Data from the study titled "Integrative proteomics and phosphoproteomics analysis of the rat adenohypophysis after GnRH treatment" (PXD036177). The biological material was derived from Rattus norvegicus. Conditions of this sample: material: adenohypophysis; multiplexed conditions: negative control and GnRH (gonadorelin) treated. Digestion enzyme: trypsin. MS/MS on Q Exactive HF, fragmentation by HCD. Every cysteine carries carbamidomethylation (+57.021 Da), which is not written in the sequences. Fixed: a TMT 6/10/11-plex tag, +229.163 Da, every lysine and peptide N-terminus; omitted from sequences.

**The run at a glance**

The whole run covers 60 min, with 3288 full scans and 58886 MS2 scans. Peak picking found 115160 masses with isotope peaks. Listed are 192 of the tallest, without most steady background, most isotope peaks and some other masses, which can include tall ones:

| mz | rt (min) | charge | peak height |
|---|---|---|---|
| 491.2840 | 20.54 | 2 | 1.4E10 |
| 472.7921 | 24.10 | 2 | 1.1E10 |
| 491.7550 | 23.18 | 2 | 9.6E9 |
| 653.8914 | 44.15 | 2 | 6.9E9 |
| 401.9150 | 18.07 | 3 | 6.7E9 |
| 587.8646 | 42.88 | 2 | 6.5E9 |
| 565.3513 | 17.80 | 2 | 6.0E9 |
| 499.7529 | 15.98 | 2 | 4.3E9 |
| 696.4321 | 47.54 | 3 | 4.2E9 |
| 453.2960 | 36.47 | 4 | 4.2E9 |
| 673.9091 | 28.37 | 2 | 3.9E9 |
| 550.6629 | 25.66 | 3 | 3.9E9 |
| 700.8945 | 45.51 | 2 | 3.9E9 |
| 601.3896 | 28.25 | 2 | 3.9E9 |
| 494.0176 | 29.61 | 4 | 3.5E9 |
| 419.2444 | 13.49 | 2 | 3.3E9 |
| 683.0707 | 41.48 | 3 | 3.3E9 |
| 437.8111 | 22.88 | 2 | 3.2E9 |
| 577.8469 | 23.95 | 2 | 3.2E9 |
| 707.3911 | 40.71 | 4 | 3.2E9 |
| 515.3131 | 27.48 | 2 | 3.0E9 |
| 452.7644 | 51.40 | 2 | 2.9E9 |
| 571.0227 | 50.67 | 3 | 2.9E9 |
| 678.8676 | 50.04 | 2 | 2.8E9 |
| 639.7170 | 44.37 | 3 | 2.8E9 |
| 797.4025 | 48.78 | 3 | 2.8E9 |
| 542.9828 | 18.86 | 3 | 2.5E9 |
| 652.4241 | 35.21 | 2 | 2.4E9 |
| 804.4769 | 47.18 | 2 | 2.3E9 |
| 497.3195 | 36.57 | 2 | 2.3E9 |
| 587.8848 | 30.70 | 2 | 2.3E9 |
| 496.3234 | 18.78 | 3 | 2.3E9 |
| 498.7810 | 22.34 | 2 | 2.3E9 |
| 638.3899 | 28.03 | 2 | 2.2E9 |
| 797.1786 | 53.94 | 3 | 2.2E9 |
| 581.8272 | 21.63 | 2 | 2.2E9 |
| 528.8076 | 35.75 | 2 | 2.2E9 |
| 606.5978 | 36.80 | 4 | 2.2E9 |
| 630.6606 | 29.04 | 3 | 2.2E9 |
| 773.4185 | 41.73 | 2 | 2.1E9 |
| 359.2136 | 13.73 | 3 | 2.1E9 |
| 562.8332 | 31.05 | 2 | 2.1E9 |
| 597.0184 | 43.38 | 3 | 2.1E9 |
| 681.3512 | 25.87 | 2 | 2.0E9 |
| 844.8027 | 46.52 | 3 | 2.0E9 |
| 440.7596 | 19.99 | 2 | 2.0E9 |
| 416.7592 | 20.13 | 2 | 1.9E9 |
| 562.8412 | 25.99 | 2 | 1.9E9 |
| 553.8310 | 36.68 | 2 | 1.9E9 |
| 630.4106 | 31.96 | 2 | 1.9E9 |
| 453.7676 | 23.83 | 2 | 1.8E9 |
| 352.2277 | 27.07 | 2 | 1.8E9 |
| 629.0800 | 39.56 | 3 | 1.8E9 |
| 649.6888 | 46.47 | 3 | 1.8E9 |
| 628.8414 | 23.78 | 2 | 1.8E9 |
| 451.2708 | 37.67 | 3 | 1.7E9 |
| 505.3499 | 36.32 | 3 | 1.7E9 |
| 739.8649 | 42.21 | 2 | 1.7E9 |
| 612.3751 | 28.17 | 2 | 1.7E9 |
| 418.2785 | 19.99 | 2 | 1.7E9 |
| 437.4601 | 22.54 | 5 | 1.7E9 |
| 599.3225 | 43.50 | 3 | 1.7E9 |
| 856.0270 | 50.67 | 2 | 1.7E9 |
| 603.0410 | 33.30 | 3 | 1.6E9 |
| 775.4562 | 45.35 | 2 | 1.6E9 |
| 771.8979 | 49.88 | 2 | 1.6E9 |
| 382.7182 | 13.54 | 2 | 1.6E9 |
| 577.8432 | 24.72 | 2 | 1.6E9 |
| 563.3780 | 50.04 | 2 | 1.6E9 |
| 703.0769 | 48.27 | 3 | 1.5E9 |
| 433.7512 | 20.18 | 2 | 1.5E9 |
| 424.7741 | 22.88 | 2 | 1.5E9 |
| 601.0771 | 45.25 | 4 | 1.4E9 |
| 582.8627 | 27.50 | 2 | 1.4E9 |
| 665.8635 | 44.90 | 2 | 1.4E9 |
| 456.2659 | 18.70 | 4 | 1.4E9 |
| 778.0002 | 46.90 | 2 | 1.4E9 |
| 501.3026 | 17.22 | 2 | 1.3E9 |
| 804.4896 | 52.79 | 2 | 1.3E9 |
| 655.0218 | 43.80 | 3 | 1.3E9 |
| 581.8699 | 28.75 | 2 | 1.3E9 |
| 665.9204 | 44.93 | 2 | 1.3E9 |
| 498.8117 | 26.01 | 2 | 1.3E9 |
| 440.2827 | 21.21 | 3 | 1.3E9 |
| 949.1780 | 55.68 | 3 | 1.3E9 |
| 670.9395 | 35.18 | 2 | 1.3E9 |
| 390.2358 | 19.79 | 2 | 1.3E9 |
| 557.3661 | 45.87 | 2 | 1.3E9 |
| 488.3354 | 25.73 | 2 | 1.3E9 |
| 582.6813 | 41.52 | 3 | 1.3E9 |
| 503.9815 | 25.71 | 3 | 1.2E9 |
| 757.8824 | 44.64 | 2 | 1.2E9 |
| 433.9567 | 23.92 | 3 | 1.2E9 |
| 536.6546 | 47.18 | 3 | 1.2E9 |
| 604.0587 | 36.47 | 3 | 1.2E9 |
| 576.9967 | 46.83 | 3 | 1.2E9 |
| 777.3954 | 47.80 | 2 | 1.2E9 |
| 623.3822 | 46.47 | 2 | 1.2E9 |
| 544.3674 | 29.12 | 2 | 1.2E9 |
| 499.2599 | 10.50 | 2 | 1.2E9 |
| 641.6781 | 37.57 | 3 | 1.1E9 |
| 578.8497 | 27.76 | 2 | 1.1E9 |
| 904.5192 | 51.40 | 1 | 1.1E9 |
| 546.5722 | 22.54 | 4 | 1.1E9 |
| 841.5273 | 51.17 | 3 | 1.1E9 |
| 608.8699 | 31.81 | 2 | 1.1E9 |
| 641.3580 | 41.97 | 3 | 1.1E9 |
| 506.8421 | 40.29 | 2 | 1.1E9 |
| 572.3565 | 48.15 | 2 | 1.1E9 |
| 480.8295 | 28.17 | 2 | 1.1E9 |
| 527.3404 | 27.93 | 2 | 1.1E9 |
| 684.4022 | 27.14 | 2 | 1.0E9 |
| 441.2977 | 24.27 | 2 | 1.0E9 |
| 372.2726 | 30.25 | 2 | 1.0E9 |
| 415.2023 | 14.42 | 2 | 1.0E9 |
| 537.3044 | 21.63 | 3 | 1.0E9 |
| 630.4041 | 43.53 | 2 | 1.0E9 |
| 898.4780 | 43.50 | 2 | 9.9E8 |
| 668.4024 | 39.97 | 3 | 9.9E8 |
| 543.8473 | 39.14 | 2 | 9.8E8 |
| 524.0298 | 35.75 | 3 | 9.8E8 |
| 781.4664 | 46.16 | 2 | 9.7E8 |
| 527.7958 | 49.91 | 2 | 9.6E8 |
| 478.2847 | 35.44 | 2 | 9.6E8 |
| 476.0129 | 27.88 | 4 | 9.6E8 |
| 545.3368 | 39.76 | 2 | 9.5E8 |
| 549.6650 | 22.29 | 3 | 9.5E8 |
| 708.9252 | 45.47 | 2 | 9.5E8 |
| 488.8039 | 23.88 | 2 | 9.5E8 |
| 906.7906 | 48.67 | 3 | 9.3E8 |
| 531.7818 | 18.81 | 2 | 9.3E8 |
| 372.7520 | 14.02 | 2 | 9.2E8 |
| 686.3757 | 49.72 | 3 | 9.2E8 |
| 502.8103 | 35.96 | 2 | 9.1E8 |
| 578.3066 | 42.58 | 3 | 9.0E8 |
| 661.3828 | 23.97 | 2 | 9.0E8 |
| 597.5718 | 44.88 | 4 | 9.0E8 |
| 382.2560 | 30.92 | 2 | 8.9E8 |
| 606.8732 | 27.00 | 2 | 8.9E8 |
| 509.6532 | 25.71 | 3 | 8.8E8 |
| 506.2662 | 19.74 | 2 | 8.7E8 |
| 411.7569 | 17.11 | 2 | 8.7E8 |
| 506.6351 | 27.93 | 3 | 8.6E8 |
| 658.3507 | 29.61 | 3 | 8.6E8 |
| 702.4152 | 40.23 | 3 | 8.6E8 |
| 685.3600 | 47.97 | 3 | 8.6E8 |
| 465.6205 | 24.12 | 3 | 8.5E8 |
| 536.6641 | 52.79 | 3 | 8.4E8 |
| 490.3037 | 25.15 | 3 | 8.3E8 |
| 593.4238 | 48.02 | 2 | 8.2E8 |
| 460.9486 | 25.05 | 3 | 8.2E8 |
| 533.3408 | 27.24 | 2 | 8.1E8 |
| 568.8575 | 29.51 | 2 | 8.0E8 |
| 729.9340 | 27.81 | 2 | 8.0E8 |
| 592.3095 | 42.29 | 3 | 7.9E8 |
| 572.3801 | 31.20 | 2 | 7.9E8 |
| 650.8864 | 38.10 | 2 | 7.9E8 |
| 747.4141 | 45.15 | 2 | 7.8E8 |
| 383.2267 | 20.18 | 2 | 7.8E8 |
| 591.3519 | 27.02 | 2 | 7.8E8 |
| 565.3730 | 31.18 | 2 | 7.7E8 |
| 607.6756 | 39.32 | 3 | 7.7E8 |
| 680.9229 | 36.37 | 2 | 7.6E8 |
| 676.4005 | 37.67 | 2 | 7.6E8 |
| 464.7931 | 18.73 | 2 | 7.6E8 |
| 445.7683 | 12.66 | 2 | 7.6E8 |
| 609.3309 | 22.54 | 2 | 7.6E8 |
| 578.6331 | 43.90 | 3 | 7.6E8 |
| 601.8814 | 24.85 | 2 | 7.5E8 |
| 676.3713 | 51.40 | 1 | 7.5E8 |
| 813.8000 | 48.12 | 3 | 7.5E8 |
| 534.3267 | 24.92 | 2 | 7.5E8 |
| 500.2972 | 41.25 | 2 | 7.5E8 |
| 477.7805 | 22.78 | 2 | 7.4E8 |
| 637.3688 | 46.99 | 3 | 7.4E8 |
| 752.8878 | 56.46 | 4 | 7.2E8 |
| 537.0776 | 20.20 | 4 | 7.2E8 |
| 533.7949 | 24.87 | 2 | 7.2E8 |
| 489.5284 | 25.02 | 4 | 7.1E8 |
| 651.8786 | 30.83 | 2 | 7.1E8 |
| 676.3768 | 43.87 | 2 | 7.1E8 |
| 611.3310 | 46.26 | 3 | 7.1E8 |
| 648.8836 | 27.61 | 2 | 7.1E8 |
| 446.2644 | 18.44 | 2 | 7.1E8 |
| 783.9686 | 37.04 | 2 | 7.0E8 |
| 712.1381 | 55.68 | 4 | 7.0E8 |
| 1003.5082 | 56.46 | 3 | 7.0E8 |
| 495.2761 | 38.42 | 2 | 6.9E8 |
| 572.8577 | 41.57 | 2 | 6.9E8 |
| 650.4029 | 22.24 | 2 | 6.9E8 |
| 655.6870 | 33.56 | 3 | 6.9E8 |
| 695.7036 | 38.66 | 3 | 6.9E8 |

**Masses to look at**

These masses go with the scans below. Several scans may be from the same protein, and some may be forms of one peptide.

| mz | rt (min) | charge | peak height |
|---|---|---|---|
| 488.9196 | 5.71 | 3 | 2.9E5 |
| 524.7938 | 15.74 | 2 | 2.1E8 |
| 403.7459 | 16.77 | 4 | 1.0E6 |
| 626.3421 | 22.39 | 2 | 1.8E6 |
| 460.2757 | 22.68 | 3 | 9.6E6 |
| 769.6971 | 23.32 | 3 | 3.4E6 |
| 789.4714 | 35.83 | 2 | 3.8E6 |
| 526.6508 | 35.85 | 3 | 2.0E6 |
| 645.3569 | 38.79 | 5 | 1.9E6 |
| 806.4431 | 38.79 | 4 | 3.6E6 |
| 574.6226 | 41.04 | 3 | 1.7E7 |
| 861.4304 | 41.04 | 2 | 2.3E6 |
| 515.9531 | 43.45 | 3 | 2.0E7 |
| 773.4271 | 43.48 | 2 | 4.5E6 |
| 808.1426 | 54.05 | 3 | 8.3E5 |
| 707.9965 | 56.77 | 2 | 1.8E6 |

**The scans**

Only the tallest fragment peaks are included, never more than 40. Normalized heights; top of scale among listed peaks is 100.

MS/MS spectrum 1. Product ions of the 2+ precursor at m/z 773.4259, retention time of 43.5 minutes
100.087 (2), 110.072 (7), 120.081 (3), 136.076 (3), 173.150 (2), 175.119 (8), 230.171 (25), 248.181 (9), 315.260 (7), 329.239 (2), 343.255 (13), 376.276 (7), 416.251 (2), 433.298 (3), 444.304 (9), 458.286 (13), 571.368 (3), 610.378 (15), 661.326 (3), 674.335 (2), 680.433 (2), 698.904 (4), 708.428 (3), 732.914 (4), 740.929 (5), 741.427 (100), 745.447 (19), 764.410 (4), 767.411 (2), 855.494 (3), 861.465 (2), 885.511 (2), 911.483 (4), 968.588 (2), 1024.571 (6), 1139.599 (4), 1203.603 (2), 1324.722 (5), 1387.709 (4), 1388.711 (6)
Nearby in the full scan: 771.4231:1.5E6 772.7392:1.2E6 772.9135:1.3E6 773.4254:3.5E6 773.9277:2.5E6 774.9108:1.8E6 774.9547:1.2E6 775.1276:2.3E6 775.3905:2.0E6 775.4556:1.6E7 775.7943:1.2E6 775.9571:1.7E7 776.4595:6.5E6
Peak assignments:
* 175.119 = y1 +R
* 1203.603 = y9
* 343.255 = b1 +I
* 458.286 = b2 +D
* 571.368 = b3 +L
* 708.428 = b4 +H
* 855.494 = b5 +F
* 968.588 = b6 +L
* 674.335 = y5-NH3
* 1024.571 = y8-CH4SO
* 1139.599 = y9-CH4SO
* 315.260 = a1
* 680.433 = a4
* 741.427 = p-CH4SO 2+
* 764.410 = p-H2O 2+
* 110.072 = immonium H
* 120.081 = immonium F
* 230.171 = tag ion
Sequence: IDLHFLQQM[Oxidation]R, 0.99

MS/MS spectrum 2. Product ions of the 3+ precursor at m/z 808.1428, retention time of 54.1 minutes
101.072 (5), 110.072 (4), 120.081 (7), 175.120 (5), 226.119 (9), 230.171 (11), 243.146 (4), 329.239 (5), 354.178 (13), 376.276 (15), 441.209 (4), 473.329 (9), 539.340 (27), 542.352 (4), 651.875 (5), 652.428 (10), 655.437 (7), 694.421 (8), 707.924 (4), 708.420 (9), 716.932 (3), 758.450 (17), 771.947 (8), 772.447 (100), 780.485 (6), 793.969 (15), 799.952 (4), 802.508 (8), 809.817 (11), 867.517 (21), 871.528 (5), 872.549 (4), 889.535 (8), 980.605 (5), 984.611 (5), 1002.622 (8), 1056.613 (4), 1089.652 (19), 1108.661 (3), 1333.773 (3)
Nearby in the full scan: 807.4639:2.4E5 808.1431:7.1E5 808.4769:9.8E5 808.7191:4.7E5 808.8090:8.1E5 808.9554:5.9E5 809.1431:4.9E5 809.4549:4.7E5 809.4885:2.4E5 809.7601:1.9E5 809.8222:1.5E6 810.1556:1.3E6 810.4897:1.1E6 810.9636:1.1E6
Peak assignments:
* 376.276 = y1 +K
* 539.340 = y2 +Y
* 652.428 = y3 +I
* 780.485 = y4 +Q
* 867.517 = y5 +S
* 980.605 = y6 +I
* 1108.661 = y7 +Q
* 1333.773 = y9 +PQ
* 542.352 = b3 +IAQ
* 655.437 = b4 +L
* 802.508 = b5 +F
* 889.535 = b6 +S
* 1002.622 = b7 +I
* 1089.652 = b8 +S
* 758.450 = y11-H2O 2+
* 871.528 = b6-H2O
* 984.611 = b7-H2O
* 226.119 = internal PQ
* 354.178 = internal PQQ
* 441.209 = internal SPQQ
* 101.072 = immonium Q
* 120.081 = immonium F
* 230.171 = tag ion
Sequence: IAQLFSISPQQISQIYK, 0.99

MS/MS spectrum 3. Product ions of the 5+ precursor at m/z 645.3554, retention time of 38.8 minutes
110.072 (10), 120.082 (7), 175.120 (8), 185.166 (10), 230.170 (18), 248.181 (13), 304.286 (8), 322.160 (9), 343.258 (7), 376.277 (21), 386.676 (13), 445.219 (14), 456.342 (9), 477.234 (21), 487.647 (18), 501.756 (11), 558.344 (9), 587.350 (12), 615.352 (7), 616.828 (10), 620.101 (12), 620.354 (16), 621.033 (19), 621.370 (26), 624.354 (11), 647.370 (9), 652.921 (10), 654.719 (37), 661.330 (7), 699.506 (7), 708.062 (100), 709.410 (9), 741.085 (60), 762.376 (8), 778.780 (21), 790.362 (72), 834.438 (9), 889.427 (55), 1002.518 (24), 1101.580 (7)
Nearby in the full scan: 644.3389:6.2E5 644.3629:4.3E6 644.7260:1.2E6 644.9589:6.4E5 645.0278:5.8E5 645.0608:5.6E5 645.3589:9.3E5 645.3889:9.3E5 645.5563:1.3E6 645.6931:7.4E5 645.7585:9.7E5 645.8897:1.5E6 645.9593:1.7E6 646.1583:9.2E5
Peak assignments:
* 376.277 = y1 +K
* 699.506 = y4 +PLL
* 652.921 = y10 2+
* 487.647 = y11 3+ +R
* 558.344 = y13 3+ +PD
* 587.350 = y14 3+ +S
* 621.033 = y15 3+ +T
* 654.719 = y16 3+ +T
* 708.062 = y17 3+ +C
* 741.085 = y18 3+ +V
* 778.780 = y19 3+ +L
* 477.234 = b2 +SC
* 661.330 = b4 +PS
* 790.362 = b5 +E
* 889.427 = b6 +V
* 1002.518 = b7 +L
* 1101.580 = b8 +V
* 230.170 = tag ion
* 621.370 = y15 3+ iso1
Sequence: SCPSEVLVCTTSPDRPGPPTRPLLK, 0.99

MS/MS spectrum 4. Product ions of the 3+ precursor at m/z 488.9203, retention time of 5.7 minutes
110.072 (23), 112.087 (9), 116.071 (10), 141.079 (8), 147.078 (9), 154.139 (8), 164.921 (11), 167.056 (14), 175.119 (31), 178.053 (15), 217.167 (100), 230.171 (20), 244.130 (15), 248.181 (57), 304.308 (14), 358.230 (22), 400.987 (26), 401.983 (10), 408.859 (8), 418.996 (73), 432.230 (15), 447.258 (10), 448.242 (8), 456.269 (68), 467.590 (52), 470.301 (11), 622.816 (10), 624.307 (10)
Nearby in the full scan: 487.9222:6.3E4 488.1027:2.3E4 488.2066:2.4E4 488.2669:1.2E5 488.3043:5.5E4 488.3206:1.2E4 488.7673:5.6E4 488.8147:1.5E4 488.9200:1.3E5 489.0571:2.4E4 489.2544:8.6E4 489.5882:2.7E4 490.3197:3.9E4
Peak assignments: nothing assigned
Sequence: not identified

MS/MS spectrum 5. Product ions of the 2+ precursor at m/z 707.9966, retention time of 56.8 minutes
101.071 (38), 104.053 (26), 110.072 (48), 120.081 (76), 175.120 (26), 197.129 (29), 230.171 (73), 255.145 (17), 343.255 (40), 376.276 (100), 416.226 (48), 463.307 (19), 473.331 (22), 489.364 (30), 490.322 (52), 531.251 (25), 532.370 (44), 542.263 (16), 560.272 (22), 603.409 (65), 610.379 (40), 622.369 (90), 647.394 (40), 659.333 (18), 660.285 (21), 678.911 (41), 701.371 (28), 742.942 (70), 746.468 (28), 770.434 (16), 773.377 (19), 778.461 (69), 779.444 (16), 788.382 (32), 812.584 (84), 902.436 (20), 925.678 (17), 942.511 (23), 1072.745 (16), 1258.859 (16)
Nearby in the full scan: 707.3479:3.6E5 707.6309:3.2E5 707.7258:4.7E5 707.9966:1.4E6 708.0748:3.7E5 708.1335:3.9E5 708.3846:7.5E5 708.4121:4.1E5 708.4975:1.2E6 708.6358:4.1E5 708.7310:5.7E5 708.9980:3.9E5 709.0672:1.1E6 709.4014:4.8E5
Peak assignments:
* 376.276 = y1 +K
* 489.364 = y2 +L
* 812.584 = y5 +PLI
* 925.678 = y6 +L
* 1072.745 = y7 +F
* 343.255 = b1 +L
* 490.322 = b2 +F
* 603.409 = b3 +L
* 120.081 = immonium F
* 230.171 = tag ion
Sequence: LFLPLILK, 0.95

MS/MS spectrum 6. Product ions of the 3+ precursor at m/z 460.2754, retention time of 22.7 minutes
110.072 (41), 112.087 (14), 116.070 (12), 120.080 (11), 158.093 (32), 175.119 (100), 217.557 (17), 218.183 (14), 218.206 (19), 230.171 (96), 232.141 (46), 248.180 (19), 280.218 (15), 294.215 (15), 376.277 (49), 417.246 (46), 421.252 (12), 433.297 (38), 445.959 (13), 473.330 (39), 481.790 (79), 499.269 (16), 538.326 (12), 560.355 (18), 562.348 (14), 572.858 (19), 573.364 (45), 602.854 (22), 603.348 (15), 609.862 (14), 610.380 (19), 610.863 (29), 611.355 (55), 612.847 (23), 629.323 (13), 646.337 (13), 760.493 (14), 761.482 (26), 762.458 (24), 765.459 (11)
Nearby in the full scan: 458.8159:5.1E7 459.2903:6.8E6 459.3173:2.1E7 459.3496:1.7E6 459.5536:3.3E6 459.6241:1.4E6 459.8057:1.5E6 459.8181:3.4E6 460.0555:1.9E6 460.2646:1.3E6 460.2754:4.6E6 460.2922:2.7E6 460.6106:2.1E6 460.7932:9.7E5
Peak assignments:
* 175.119 = y1 +R
* 417.246 = y3 +LE
* 629.323 = y5 +PD
* 294.215 = b1 2+ +K
* 481.790 = b4 2+ +YPD
* 538.326 = b5 2+ +L
* 602.854 = b6 2+ +E
* 158.093 = y1-NH3
* 112.087 = immonium R-NH3
* 230.171 = tag ion
Sequence: KYPDLER, 0.95

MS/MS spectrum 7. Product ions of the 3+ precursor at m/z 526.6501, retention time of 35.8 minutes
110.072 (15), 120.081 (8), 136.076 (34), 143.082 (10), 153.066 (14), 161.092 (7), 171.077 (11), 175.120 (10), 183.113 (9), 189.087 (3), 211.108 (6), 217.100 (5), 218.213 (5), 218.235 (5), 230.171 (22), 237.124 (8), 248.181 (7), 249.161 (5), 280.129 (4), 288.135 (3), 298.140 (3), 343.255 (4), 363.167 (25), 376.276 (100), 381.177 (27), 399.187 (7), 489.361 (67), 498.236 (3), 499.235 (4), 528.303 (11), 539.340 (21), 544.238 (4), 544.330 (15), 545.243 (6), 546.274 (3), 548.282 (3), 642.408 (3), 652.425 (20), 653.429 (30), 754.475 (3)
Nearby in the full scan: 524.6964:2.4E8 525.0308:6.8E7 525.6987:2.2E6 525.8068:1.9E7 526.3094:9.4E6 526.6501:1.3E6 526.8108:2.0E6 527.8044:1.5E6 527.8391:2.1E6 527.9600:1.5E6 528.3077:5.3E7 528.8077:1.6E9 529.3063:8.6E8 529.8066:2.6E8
Peak assignments:
* 376.276 = y1 +K
* 539.340 = y2 +Y
* 652.425 = y3 +I
* 343.255 = b1 +L
* 544.330 = b3 +NS
* 136.076 = immonium Y
* 230.171 = tag ion
Sequence: LNSPPSTIYK, 0.98

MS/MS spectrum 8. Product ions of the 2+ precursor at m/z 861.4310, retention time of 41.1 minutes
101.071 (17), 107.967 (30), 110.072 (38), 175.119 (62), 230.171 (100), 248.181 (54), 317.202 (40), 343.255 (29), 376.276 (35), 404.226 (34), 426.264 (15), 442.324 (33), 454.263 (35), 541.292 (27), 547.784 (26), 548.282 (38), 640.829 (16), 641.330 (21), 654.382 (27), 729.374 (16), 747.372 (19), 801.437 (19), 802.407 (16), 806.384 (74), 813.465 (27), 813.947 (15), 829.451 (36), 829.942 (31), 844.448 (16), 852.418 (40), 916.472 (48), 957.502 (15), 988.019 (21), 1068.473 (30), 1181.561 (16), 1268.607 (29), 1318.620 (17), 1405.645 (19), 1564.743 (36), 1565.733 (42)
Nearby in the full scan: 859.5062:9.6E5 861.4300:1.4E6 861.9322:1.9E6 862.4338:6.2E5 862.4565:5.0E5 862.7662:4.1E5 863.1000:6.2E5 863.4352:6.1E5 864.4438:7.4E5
Peak assignments:
* 175.119 = y1 +R
* 404.226 = y4 +SAA
* 806.384 = y7 +CLE
* 1068.473 = y9 +FD
* 1181.561 = y10 +I
* 1268.607 = y11 +S
* 317.202 = b1 +S
* 454.263 = b2 +H
* 541.292 = b3 +S
* 654.382 = b4 +I
* 801.437 = b5 +F
* 916.472 = b6 +D
* 1318.620 = b9 +CLE
* 1405.645 = b10 +S
* 426.264 = a2
* 852.418 = p-H2O 2+
* 110.072 = immonium H
* 230.171 = tag ion
Sequence: SHSIFDCLESAAR, 0.99

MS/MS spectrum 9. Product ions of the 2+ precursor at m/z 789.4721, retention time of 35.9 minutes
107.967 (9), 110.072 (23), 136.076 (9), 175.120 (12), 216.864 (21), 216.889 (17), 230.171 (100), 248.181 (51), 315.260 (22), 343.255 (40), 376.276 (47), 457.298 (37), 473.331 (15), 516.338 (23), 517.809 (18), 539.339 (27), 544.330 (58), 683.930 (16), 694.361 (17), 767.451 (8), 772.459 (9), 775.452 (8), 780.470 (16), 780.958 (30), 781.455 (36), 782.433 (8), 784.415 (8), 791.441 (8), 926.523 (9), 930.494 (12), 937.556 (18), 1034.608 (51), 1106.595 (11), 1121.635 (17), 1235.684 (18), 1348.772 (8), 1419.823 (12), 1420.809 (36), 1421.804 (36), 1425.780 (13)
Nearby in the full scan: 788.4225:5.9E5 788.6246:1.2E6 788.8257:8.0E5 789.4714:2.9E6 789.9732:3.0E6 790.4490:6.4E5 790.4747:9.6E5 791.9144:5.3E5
Same neutral mass as scan 7, at another charge and at about the same time. Recurring here: scan 7's b1, b3, y1 and y2.
Peak assignments:
* 376.276 = y1 +K
* 539.339 = y2 +Y
* 937.556 = y6
* 1034.608 = y7 +P
* 517.809 = y7 2+
* 1121.635 = y8 +S
* 1235.684 = y9 +N
* 343.255 = b1 +L
* 457.298 = b2 +N
* 544.330 = b3 +S
* 926.523 = b7
* 315.260 = a1
* 516.338 = a3
* 780.470 = p-H2O 2+
* 780.958 = p-NH3 2+
* 136.076 = immonium Y
* 230.171 = tag ion
* 781.455 = p-NH3 2+ iso1
Sequence: LNSPPSTIYK, 0.99

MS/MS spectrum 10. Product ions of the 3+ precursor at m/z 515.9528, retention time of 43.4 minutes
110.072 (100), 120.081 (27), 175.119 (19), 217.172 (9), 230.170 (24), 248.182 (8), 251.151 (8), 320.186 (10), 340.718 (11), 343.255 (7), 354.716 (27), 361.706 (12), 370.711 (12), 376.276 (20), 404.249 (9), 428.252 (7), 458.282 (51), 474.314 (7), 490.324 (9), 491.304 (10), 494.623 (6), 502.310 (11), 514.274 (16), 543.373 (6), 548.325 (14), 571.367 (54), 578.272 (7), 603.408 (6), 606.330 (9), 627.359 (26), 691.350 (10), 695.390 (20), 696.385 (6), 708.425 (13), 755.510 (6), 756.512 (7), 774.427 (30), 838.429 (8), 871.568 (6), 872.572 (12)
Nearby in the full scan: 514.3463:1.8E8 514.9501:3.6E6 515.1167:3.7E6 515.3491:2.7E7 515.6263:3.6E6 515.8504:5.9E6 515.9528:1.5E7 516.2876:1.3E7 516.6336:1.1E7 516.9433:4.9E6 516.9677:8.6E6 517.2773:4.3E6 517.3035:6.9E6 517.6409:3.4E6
Same neutral mass as scan 1, in a different charge state and at about the same time. The peaks in common include scan 1's b1, b2, b3, b4 and y1.
Peak assignments:
* 175.119 = y1 +R
* 578.272 = y4 +QQM[Oxidation]
* 838.429 = y6 +FL
* 343.255 = b1 +I
* 458.282 = b2 +D
* 571.367 = b3 +L
* 708.425 = b4 +H
* 354.716 = b4 2+
* 428.252 = b5 2+ +F
* 514.274 = y4-CH4SO
* 627.359 = y5-CH4SO
* 774.427 = y6-CH4SO
* 543.373 = a3
* 494.623 = p-CH4SO 3+
* 251.151 = internal LH
* 110.072 = immonium H
* 120.081 = immonium F
* 230.170 = tag ion
Sequence: IDLHFLQQM[Oxidation]R, 0.99

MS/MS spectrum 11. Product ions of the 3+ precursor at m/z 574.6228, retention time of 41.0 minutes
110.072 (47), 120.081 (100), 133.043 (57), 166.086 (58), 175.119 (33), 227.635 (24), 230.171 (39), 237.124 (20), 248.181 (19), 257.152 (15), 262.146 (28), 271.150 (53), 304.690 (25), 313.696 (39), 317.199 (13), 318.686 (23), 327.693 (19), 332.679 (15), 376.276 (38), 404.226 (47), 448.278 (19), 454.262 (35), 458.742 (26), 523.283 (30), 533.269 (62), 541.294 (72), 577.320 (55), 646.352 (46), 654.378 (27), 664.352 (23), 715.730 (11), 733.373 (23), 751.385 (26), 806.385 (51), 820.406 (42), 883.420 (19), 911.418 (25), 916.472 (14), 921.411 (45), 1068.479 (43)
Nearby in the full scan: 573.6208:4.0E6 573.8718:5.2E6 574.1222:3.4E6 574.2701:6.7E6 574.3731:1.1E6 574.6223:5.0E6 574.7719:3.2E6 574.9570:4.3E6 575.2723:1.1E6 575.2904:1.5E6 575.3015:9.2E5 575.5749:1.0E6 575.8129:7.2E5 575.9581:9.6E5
Same neutral mass as scan 8, at another charge and at about the same time. Recurring here: that scan's b2, b3, b4, b6, y1, y4, y7 and y9.
Peak assignments:
* 175.119 = y1 +R
* 404.226 = y4 +SAA
* 533.269 = y5 +E
* 646.352 = y6 +L
* 806.385 = y7 +C
* 921.411 = y8 +D
* 1068.479 = y9 +F
* 454.262 = b2 +SH
* 227.635 = b2 2+
* 541.294 = b3 +S
* 271.150 = b3 2+
* 654.378 = b4 +I
* 327.693 = b4 2+
* 916.472 = b6 +FD
* 458.742 = b6 2+
* 523.283 = b3-H2O
* 262.146 = b3-H2O 2+
* 318.686 = b4-H2O 2+
* 110.072 = immonium H
* 120.081 = immonium F
* 133.043 = immonium C(cam)
* 230.171 = tag ion
Sequence: SHSIFDCLESAAR, 0.99
Further peaks fit a co-eluting peptide: FAESSCAF, charge 2, m/z 574.27; its peaks: y1 166.086, y2 237.124, b2 448.278, b3 577.320, b4 664.352, b5 751.385, b6 911.418

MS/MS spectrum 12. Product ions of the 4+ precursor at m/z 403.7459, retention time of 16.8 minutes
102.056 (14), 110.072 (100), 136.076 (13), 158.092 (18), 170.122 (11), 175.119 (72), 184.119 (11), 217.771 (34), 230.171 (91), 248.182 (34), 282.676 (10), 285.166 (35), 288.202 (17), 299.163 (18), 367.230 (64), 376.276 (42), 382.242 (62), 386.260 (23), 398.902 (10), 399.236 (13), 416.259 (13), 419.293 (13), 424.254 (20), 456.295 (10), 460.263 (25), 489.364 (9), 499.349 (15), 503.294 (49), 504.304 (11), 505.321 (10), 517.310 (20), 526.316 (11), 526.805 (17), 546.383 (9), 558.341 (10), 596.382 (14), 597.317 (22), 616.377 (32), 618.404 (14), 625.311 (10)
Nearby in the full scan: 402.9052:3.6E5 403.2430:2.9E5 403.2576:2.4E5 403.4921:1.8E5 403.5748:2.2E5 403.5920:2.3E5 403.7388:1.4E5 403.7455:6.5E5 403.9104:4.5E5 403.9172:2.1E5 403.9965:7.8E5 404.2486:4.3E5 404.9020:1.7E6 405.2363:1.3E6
Peak assignments:
* 175.119 = y1 +R
* 288.202 = y2 +L
* 416.259 = y3 +Q
* 517.310 = y4 +T
* 367.230 = b1 +H
* 184.119 = b1 2+
* 419.293 = b3 2+ +LK
* 158.092 = y1-NH3
* 399.236 = p-H2O 4+
* 102.056 = immonium E
* 110.072 = immonium H
* 230.171 = tag ion
Sequence: HLKEETQLR, 0.99

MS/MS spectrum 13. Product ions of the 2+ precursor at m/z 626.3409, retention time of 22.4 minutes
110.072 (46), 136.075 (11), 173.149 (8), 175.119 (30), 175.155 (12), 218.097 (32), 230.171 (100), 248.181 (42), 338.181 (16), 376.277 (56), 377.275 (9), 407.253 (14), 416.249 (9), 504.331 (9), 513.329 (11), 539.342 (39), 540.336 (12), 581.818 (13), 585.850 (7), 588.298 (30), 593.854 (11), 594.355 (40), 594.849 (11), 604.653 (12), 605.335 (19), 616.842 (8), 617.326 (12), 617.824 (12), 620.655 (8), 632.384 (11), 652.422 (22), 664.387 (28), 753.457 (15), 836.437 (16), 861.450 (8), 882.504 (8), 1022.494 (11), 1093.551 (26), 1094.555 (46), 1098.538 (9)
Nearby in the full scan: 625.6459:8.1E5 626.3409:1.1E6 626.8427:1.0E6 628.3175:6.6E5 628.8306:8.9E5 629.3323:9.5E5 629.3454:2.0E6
Peak assignments:
* 376.277 = y1 +K
* 664.387 = y4 +SNS
* 836.437 = y6 +GD
* 416.249 = b1 +W
* 588.298 = b3 +GD
* 617.326 = p-H2O 2+
* 617.824 = p-NH3 2+
* 230.171 = tag ion
Sequence: WGDSNSK, 0.90

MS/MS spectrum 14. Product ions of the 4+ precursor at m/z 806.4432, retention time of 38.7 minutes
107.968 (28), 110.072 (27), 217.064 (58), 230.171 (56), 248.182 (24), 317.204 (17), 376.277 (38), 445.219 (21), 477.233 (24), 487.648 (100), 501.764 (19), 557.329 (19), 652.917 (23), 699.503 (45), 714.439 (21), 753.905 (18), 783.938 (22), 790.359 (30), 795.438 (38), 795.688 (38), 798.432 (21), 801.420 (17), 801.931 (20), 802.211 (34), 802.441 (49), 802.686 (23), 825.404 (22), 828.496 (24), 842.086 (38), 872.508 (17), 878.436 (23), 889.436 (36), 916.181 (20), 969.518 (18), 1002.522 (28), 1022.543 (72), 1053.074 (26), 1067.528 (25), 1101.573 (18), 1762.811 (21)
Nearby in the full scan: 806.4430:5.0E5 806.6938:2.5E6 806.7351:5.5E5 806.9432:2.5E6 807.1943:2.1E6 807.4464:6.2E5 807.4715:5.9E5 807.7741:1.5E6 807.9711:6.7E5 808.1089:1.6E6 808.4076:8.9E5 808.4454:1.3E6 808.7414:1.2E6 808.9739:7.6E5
The same neutral mass as scan 3, at another charge and at about the same time. Recurring here: that scan's b5, b6, b7, b8, y1, y4, y10 2+ and y11 3+.
Peak assignments:
* 376.277 = y1 +K
* 699.503 = y4 +PLL
* 652.917 = y10 2+
* 487.648 = y11 3+ +R
* 916.181 = y23 3+
* 969.518 = y24 3+ +C
* 317.204 = b1 +S
* 477.233 = b2 +C
* 790.359 = b5 +PSE
* 889.436 = b6 +V
* 1002.522 = b7 +L
* 1101.573 = b8 +V
* 1762.811 = b14
* 842.086 = b21 3+
* 828.496 = y13-NH3 2+
* 1053.074 = y17-NH3 2+
* 801.931 = p-H2O 4+
* 230.171 = tag ion
Sequence: SCPSEVLVCTTSPDRPGPPTRPLLK, 0.90

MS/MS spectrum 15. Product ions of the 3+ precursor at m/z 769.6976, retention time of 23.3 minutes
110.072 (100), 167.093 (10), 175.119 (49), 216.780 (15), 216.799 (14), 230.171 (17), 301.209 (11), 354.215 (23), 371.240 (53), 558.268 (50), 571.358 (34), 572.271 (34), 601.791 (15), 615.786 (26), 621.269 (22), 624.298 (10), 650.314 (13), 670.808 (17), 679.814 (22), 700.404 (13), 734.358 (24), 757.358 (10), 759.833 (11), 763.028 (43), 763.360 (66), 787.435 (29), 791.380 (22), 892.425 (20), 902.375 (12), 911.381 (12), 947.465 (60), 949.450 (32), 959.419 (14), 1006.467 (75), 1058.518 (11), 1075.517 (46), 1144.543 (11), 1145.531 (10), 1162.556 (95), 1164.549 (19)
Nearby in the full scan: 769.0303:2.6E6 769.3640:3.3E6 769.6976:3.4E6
Peak assignments:
* 175.119 = y1 +R
* 371.240 = y3 +PV
* 571.358 = y5 +SL
* 700.404 = y6 +E
* 787.435 = y7 +S
* 947.465 = y8 +C
* 1075.517 = y9 +Q
* 1162.556 = y10 +S
* 650.314 = y11 2+ +H
* 301.209 = b1 +A
* 621.269 = b3 +CC
* 734.358 = b4 +I
* 791.380 = b5 +G
* 892.425 = b6 +T
* 949.450 = b7 +G
* 1006.467 = b8 +G
* 572.271 = b9 2+ +H
* 615.786 = b10 2+ +S
* 679.814 = b11 2+ +Q
* 759.833 = b12 2+ +C
* 911.381 = b15 2+ +SES
* 354.215 = y3-NH3
* 1144.543 = y10-H2O
* 1145.531 = y10-NH3
* 670.808 = b11-H2O 2+
* 902.375 = b15-H2O 2+
* 959.419 = b16-NH3 2+
* 763.028 = p-H2O 3+
* 763.360 = p-NH3 3+
* 110.072 = immonium H
* 230.171 = tag ion
Sequence: ACCIGTGGHSQCSESLPVR picked at isotope +2, 0.99

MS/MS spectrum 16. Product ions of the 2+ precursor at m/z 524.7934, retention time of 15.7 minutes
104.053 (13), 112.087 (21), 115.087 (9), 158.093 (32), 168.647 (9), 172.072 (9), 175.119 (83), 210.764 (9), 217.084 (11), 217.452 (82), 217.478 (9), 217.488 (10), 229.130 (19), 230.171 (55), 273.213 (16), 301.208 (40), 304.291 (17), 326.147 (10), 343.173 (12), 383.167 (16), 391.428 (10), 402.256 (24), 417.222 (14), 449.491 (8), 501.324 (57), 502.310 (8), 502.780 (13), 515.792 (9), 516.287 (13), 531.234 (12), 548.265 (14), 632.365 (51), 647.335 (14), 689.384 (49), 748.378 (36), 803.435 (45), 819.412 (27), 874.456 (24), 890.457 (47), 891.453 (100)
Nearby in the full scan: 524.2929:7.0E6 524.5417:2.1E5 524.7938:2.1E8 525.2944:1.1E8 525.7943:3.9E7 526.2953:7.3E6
Peak assignments:
* 175.119 = y1 +R
* 417.222 = y4 +GNA
* 548.265 = y5 +M
* 647.335 = y6 +V
* 748.378 = y7 +T
* 301.208 = b1 +A
* 402.256 = b2 +T
* 501.324 = b3 +V
* 632.365 = b4 +M
* 689.384 = b5 +G
* 803.435 = b6 +N
* 158.093 = y1-NH3
* 229.130 = y2-NH3
* 343.173 = y3-NH3
* 531.234 = y5-NH3
* 273.213 = a1
* 515.792 = p-H2O 2+
* 172.072 = internal GN
* 104.053 = immonium M
* 112.087 = immonium R-NH3
* 230.171 = tag ion
Sequence: ATVMGNAR, 0.99

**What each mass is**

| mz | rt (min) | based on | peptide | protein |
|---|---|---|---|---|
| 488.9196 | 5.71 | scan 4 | unknown | - |
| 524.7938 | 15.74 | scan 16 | ATVMGNAR | Cga |
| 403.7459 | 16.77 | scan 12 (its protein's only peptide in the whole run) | HLKEETQLR | Rufy3 (rests on one peptide) |
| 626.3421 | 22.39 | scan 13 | WGDSNSK | Fndc3b |
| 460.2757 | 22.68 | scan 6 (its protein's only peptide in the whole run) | KYPDLER | Phf10 (rests on one peptide) |
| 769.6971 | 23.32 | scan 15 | ACCIGTGGHSQCSESLPVR picked at isotope +2 | Fndc3b |
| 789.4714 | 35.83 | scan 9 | LNSPPSTIYK | Fndc3b |
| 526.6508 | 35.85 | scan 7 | LNSPPSTIYK | Fndc3b |
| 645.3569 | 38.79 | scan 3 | SCPSEVLVCTTSPDRPGPPTRPLLK | Fndc3b |
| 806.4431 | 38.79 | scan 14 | SCPSEVLVCTTSPDRPGPPTRPLLK | Fndc3b |
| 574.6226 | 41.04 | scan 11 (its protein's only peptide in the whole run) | SHSIFDCLESAAR | Tssc4 (rests on one peptide) |
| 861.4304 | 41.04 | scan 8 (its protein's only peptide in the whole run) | SHSIFDCLESAAR | Tssc4 (rests on one peptide) |
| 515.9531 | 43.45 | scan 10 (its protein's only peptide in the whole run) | IDLHFLQQM[Oxidation]R | Nit1 (rests on one peptide) |
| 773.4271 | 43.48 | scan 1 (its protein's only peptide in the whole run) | IDLHFLQQM[Oxidation]R | Nit1 (rests on one peptide) |
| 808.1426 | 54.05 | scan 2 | IAQLFSISPQQISQIYK | Tfcp2 |
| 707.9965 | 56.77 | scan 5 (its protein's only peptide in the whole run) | LFLPLILK | Gxylt1 (rests on one peptide) |

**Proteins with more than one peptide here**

- Scans 3, 7, 9, 13, 14 and 15: 4 peptides of Fibronectin type III domain containing 3B (Fndc3b, A0ABK0LL52). These scans cover residues 206-215, 560-584, 650-668 and 981-987 of its 1207 residues.